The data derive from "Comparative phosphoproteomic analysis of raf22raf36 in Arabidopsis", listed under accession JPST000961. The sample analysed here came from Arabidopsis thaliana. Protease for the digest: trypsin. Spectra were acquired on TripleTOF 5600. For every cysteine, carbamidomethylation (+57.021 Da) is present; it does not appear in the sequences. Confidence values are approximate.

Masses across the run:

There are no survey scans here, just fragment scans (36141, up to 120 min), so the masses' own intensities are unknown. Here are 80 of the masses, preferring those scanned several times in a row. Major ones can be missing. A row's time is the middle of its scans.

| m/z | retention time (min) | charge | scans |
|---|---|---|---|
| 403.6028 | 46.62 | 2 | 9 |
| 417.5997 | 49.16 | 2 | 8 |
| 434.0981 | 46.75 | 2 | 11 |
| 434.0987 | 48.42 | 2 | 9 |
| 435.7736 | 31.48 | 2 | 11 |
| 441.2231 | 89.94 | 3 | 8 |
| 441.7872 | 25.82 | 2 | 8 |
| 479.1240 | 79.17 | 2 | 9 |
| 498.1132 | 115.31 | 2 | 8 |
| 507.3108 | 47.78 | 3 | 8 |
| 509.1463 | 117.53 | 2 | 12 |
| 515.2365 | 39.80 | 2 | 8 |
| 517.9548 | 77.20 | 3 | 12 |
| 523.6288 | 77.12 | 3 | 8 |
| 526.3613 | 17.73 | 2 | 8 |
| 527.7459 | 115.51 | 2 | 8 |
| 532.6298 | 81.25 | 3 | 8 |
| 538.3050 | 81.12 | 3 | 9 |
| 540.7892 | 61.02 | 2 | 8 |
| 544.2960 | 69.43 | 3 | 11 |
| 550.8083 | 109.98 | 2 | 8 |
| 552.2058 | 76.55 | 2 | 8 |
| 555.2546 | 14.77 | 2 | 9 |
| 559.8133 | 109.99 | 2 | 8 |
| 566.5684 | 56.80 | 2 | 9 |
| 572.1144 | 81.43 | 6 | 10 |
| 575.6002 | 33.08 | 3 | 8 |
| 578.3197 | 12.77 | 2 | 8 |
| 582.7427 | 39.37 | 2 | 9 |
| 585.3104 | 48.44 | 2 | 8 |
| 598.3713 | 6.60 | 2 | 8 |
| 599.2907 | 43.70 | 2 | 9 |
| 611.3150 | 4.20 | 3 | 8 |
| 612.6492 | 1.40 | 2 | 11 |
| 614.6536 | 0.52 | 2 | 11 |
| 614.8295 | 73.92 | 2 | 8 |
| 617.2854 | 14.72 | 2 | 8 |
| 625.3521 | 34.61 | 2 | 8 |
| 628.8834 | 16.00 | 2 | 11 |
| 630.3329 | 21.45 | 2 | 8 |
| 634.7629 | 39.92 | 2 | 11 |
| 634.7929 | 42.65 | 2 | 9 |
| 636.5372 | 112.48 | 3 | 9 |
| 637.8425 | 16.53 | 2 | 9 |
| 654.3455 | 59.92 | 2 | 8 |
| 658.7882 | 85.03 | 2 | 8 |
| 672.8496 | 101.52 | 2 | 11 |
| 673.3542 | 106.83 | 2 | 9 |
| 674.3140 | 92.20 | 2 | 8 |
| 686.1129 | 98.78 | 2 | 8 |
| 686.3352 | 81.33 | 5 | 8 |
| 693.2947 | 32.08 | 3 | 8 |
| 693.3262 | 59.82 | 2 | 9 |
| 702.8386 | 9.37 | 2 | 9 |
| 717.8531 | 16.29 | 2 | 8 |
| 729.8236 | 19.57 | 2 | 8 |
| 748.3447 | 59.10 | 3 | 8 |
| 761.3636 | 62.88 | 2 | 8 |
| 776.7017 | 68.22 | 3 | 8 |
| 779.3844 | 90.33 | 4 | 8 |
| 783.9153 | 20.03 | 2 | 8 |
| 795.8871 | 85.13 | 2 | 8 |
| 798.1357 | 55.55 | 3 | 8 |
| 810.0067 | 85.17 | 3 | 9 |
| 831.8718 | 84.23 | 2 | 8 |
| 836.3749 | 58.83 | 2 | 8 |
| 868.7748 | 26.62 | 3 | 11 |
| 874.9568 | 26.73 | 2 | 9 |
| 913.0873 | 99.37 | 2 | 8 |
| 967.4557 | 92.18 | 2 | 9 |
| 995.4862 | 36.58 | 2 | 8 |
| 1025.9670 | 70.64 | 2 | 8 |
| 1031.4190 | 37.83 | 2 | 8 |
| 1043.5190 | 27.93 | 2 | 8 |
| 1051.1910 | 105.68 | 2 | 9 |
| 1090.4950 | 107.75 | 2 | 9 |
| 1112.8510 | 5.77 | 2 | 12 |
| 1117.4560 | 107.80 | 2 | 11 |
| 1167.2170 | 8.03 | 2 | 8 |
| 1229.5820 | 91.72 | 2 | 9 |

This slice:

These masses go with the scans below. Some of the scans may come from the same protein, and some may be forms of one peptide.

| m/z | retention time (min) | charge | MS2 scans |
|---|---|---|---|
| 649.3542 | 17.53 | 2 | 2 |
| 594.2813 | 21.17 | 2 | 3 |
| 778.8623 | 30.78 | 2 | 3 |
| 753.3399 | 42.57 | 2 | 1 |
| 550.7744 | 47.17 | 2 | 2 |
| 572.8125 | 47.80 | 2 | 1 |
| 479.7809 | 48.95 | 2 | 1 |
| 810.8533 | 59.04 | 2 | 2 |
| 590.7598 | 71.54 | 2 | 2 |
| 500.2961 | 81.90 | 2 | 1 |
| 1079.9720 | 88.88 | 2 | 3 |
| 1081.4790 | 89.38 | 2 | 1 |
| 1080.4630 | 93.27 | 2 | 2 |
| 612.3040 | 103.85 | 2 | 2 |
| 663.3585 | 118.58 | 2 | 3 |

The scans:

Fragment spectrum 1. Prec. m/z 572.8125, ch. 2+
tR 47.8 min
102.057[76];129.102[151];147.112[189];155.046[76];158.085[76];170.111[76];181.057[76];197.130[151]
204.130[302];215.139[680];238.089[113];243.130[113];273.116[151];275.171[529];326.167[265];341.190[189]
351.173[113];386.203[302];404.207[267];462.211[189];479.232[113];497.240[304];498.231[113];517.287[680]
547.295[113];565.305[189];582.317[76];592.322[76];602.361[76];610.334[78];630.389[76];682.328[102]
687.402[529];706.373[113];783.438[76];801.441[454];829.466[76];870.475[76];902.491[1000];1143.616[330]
Candidates, best first:
1. ELTNGILEAGK (0.99)
Explained peaks: 102.06 a1, 129.10 y1-H2O, 147.11 y1, 204.13 y2, 215.14 a2, 243.13 b2, 273.12 internal-TNG, 275.17 y3, 326.17 b3-H2O, 386.20 y4-H2O, 404.21 y4, 497.24 b5-H2O, 517.29 y5, 630.39 y6, 687.40 y7, 783.44 y8-H2O, 801.44 y8, 902.49 y9

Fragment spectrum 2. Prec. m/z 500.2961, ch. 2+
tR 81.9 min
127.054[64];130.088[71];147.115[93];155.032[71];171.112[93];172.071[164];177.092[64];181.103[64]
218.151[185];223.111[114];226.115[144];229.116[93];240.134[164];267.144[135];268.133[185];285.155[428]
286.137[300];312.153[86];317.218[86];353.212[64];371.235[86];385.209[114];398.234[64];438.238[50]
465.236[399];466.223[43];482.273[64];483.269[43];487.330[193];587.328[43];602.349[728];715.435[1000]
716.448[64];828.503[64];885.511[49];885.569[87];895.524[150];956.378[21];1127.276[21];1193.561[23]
Candidates, best first:
1. NGLIDGLVAK (0.99)
Explained peaks: 130.09 y1-NH3, 147.12 y1, 171.11 internal-GL, 172.07 b2, 218.15 y2, 229.12 internal-ID, 267.14 b3-H2O, 268.13 b3-NH3, 285.16 b3, 286.14 internal-IDG, 317.22 y3, 385.21 internal-DGLV, 398.23 b4, 487.33 y5, 602.35 y6, 715.44 y7, 828.50 y8

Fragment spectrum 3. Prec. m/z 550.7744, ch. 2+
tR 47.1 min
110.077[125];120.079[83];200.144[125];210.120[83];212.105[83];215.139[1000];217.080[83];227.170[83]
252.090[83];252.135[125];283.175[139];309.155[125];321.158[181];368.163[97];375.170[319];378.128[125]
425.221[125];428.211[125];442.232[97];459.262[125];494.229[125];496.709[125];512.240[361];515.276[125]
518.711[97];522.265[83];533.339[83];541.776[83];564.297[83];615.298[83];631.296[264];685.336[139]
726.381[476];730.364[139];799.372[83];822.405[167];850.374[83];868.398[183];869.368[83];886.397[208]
Candidates, best first:
1. NLM[+15.9949]PGGVNSPV (0.98)
Explained peaks: 210.12 b2-H2O, 215.14 y2, 375.17 b3, 515.28 y5, 522.27 b6-CH4SO, 541.78 p-H2O 2+, 685.34 b7, 726.38 y8, 799.37 b8, 822.41 b9-CH4SO, 868.40 b9-H2O, 869.37 b9-NH3, 886.40 b9

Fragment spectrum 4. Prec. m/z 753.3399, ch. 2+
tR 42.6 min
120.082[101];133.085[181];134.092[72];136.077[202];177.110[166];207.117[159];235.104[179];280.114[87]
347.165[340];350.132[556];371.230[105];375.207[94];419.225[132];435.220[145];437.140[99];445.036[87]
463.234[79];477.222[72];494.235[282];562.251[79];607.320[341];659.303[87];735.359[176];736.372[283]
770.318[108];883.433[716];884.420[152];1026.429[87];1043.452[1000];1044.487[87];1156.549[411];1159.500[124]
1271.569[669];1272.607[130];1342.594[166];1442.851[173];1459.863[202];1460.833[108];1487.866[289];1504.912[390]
Candidates, best first:
1. YADLCFELFGDR (0.99)
Explained peaks: 120.08 immonium F, 136.08 immonium Y, 207.12 a2, 235.10 b2, 347.17 y3, 350.13 b3, 494.24 y4, 607.32 y5, 736.37 y6, 770.32 b6, 883.43 y7, 1026.43 y8-NH3, 1043.45 y8, 1156.55 y9, 1159.50 b9, 1271.57 y10, 1342.59 y11

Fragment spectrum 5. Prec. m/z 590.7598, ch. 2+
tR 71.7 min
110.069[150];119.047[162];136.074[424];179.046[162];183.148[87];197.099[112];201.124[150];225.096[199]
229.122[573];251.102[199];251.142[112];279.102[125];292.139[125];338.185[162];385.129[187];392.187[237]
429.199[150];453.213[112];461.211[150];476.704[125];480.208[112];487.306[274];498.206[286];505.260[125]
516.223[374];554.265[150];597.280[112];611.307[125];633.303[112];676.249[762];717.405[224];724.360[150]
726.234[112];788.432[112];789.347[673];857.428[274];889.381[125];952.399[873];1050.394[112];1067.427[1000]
Candidates, best first:
1. IDYLCSHLC (0.99)
Explained peaks: 110.07 immonium H, 136.07 immonium Y, 179.05 y1, 201.12 a2, 225.10 internal-SH, 229.12 b2, 385.13 internal-CSH, 392.19 b3, 429.20 y3, 476.70 y7 2+, 498.21 y4-H2O, 505.26 b4, 516.22 y4, 676.25 y5, 789.35 y6, 889.38 b7, 952.40 y7, 1067.43 y8

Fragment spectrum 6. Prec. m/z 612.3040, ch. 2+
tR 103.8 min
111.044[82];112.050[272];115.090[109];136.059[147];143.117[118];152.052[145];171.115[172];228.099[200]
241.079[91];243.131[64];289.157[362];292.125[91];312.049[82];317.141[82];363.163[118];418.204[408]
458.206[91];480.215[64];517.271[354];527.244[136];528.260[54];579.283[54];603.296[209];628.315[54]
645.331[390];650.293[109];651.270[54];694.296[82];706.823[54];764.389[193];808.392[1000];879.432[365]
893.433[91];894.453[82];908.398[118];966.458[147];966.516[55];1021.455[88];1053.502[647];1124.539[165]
Candidates, best first:
1. VASSAYQVEGGR (0.99)
Explained peaks: 143.12 a2, 171.12 b2, 289.16 y3, 363.16 internal-AYQ, 418.20 y4, 517.27 y5, 527.24 y10 2+, 579.28 b6, 603.30 p-H2O 2+, 628.32 y6-NH3, 645.33 y6, 808.39 y7, 879.43 y8, 966.46 y9, 1053.50 y10, 1124.54 y11

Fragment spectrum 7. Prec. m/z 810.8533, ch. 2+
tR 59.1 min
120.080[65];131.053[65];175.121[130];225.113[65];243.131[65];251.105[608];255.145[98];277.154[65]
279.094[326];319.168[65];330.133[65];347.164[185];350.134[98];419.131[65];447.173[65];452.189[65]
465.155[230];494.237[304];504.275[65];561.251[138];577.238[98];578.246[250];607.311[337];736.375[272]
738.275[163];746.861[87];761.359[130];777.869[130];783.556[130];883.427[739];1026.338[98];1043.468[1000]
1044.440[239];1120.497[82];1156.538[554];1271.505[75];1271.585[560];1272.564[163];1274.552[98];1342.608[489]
Relative to scan 4, this peptide measures about 115.03 Da heavier. The peaks in common include scan 4's y4, y5, y6, y7, y8, y9, y10 and y11. Shifted by that mass: scan 4's b2 to 350.13 (b3 here), b3 to 465.16 (b4 here), b9 to 1274.55 (b10 here).
Candidates, best first:
1. DYADLCFELFGDR (0.99)
Explained peaks: 120.08 immonium F, 175.12 y1, 243.13 internal-EL, 251.11 a2, 279.09 b2, 347.16 y3, 350.13 b3, 465.16 b4, 494.24 y4, 578.25 b5, 607.31 y5, 736.38 y6, 738.28 b6, 883.43 y7, 1043.47 y8, 1156.54 y9, 1271.59 y10, 1274.55 b10, 1342.61 y11

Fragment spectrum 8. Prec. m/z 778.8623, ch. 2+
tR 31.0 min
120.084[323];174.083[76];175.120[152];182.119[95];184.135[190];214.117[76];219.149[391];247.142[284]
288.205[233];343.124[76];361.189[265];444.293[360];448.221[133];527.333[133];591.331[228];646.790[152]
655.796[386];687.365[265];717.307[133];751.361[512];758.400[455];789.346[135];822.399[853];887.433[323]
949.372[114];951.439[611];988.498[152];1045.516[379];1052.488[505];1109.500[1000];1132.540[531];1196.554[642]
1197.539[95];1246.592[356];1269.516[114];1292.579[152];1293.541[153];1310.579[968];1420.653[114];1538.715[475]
Candidates, best first:
1. FVNSGTEACM[+15.9949]GVLR (0.99)
Explained peaks: 120.08 immonium F, 175.12 y1, 219.15 a2, 247.14 b2, 288.21 y2, 361.19 b3, 444.29 y4, 448.22 b4, 527.33 y5-CH4SO, 591.33 y5, 646.79 y12-H2O 2+, 655.80 y12 2+, 687.37 y6-CH4SO, 751.36 y6, 758.40 y7-CH4SO, 789.35 b8-NH3, 822.40 y7, 949.37 b9-NH3, 951.44 y8, 1045.52 y10-CH4SO, 1052.49 y9, 1109.50 y10, 1132.54 y11-CH4SO, 1196.55 y11, 1246.59 y12-CH4SO, 1269.52 b12, 1292.58 y12-H2O, 1293.54 y12-NH3, 1310.58 y12

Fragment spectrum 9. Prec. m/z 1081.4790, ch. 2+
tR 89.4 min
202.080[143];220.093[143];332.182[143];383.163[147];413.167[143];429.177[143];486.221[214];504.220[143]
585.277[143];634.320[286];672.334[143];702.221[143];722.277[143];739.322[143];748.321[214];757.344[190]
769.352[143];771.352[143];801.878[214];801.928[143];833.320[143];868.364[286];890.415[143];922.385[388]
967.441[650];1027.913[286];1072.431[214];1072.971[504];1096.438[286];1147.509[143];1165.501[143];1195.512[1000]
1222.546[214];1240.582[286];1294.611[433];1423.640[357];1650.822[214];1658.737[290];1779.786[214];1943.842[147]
Candidates, best first:
1. VETSSPM[+15.9949]SSSSVVENLEYNS (0.90)
Explained peaks: 202.08 y2-H2O, 220.09 y2, 383.16 y3, 486.22 b5-H2O, 504.22 b5, 739.32 y6, 748.32 b7, 771.35 b8-CH4SO, 868.36 y7, 922.39 b9, 967.44 y8, 1072.97 p-NH3 2+, 1096.44 b11, 1195.51 b12, 1222.55 y11-H2O, 1240.58 y11, 1423.64 b14, 1658.74 y15, 1779.79 b17

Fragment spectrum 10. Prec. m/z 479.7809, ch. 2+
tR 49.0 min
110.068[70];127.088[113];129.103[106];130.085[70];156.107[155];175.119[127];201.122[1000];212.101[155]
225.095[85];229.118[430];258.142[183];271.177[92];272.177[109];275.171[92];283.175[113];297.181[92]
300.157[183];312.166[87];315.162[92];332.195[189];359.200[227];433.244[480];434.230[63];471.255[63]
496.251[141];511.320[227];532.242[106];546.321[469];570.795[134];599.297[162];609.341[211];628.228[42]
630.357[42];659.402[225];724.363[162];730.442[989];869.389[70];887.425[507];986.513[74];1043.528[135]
Candidates, best first:
1. DIALITGQK (0.99)
Explained peaks: 129.10 y1-H2O, 130.09 y1-NH3, 201.12 a2, 229.12 b2, 258.14 y2-NH3, 275.17 y2, 300.16 b3, 315.16 y3-NH3, 332.20 y3, 433.24 y4, 546.32 y5, 659.40 y6, 730.44 y7

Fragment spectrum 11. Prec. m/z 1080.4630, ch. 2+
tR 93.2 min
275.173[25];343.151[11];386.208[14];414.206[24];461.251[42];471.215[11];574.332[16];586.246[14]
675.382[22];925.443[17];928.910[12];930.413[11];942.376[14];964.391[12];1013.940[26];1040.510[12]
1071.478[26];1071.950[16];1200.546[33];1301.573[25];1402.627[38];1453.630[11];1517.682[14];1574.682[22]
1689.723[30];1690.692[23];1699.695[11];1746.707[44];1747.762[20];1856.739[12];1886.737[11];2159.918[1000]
Candidates, best first:
1. GGADLGN[+0.9840]GDTTCDSYTLWQK (0.99)
Explained peaks: 275.17 y2, 414.21 b5, 461.25 y3, 471.22 b6, 574.33 y4, 586.25 b7, 675.38 y5, 930.41 y16 2+, 942.38 b11-H2O, 1040.51 y8, 1071.48 p-H2O 2+, 1071.95 p-NH3 2+, 1200.55 y9, 1301.57 y10, 1402.63 y11, 1517.68 y12, 1574.68 y13, 1689.72 y14, 1699.70 b17, 1746.71 y15, 2159.92 p

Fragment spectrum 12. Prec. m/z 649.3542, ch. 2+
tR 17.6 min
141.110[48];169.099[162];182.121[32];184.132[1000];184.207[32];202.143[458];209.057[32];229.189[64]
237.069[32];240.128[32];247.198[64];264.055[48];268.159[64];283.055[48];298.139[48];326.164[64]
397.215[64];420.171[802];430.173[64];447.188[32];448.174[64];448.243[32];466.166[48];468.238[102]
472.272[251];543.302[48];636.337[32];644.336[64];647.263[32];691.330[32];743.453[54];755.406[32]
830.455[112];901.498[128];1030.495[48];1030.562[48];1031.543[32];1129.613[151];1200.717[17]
Candidates, best first:
1. PAVEASVTAPVEK (0.99)
Explained peaks: 169.10 b2, 397.22 b4, 468.24 b5, 472.27 y4, 636.34 b7-H2O, 755.41 b8, 830.46 y8, 901.50 y9, 1030.56 y10, 1129.61 y11

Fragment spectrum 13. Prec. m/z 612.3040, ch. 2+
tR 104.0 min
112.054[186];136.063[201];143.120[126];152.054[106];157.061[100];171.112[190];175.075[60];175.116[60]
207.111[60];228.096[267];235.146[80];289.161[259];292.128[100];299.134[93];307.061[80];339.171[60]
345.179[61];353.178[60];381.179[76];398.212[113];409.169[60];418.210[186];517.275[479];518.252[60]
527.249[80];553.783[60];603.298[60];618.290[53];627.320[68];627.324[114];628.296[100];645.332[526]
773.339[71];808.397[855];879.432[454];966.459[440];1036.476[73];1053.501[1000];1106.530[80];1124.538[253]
The same precursor as scan 6 and at about the same time. Shared peaks include that scan's y5, y6, y7, y8, y9, y10, y10 2+ and y11.
Candidates, best first:
1. VASSAYQVEGGR (0.99)
Explained peaks: 143.12 a2, 171.11 b2, 175.12 y1, 289.16 y3, 292.13 internal-YQ, 345.18 b4, 409.17 internal-SSAY, 418.21 y4, 517.28 y5, 518.25 y10-H2O 2+, 527.25 y10 2+, 603.30 p-H2O 2+, 627.32 y6-H2O, 628.30 y6-NH3, 645.33 y6, 808.40 y7, 879.43 y8, 966.46 y9, 1036.48 y10-NH3, 1053.50 y10, 1106.53 y11-H2O, 1124.54 y11

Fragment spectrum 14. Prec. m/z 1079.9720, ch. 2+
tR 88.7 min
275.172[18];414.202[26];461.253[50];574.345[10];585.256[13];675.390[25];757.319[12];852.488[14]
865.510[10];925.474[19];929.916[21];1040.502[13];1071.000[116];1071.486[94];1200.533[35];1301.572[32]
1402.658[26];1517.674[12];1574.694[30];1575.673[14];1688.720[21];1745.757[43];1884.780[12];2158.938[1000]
Compared with scan 11, the neutral mass is about 0.98 Da lighter. Recurring here: that scan's y3, y4, y5, y8, y9, y10, y12 and y13. Shifted by that mass, divided by the ion's charge: that scan's b7 to 585.26, y14 to 1688.72, y15 to 1745.76, y16 2+ to 929.92.
Candidates, best first:
1. GGADLGNGDTTCDSYTLWQK (0.99)
Explained peaks: 275.17 y2, 414.20 b5, 461.25 y3, 574.35 y4, 585.26 b7, 675.39 y5, 757.32 b9, 925.47 y7, 929.92 y16 2+, 1040.50 y8, 1200.53 y9, 1301.57 y10, 1402.66 y11, 1517.67 y12, 1574.69 y13, 1688.72 y14, 1745.76 y15, 1884.78 b18, 2158.94 p

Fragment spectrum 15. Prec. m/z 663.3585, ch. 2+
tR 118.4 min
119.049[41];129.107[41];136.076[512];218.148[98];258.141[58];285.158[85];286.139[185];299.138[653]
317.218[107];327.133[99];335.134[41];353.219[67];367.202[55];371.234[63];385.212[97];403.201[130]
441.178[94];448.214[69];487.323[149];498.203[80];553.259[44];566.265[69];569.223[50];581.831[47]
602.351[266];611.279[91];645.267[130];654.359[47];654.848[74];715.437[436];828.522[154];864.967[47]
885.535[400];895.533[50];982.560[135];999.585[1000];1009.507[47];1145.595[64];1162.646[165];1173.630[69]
Against scan 2, the neutral mass is about 326.12 Da heavier. The peaks in common include that scan's y2, y3, y5, y6, y7 and y8. Shifted by that mass: that scan's b2 to 498.20 (b4 here), b3 to 611.28 (b5 here).
Candidates, best first:
1. YYNGLIDGLVAK (0.99)
Explained peaks: 136.08 immonium Y, 218.15 y2, 285.16 internal-NGL, 286.14 internal-IDG, 299.14 a2, 317.22 y3, 327.13 b2, 335.13 internal-YNG, 441.18 b3, 487.32 y5, 498.20 b4, 581.83 y11 2+, 602.35 y6, 611.28 b5, 654.36 p-H2O 2+, 654.85 p-NH3 2+, 715.44 y7, 828.52 y8, 885.54 y9, 982.56 y10-NH3, 999.59 y10, 1009.51 b9, 1162.65 y11

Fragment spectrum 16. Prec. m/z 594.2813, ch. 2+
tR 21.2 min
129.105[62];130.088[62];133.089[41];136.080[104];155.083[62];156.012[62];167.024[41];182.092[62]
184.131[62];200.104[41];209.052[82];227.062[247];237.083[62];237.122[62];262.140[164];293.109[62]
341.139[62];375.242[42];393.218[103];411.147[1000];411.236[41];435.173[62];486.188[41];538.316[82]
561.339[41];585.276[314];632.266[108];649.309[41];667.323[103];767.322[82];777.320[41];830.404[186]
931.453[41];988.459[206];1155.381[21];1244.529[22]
Candidates, best first:
1. QAGTYEYLDK (0.99)
Explained peaks: 130.09 y1-NH3, 182.09 b2-H2O, 200.10 b2, 262.14 y2, 341.14 b4-NH3, 585.28 p-H2O 2+, 632.27 b6-H2O, 649.31 y5-H2O, 667.32 y5, 830.40 y6, 931.45 y7, 988.46 y8

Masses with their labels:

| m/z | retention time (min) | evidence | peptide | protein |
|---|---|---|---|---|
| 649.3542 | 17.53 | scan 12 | PAVEASVTAPVEK | CCaP1 |
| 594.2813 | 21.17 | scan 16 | QAGTYEYLDK | GSA1 |
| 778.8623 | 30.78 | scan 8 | FVNSGTEACM[+15.9949]GVLR | GSA1 (or a close relative) |
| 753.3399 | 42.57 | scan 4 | YADLCFELFGDR | TGG1 |
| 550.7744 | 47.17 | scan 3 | NLM[+15.9949]PGGVNSPV | GSA1 (or a close relative) |
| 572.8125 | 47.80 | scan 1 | ELTNGILEAGK | GSA1 (or a close relative) |
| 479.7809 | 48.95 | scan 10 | DIALITGQK | RPL5 |
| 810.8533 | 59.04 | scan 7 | DYADLCFELFGDR | TGG1 |
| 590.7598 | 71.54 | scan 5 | IDYLCSHLC | TGG1 (or a close relative) |
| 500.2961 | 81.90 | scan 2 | NGLIDGLVAK | TGG1 |
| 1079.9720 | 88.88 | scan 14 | GGADLGNGDTTCDSYTLWQK | TGG1 |
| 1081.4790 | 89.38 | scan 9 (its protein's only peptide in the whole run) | VETSSPM[+15.9949]SSSSVVENLEYNS | PAP9 (rests on one peptide) |
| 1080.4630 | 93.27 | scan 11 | GGADLGN[+0.9840]GDTTCDSYTLWQK | TGG1 |
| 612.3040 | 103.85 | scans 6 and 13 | VASSAYQVEGGR | TGG1 |
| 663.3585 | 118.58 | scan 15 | YYNGLIDGLVAK | TGG1 |

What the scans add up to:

- Scans 1, 3, 8 and 16: 4 peptides of Glutamate-1-semialdehyde 2,1-aminomutase 1, chloroplastic (GSA1, P42799). These scans cover residues 62-72, 160-173, 366-375 and 379-389 of its 474 residues. 3 of the peptides could also come from a close relative.
- Scans 2, 4, 5, 6, 7, 11, 13, 14 and 15: 7 peptides of Myrosinase 1 (TGG1, P37702). These scans cover residues 51-62, 80-99, 138-149, 184-196 and 441-449 of its 541 residues. 1 of the peptides could also come from a close relative.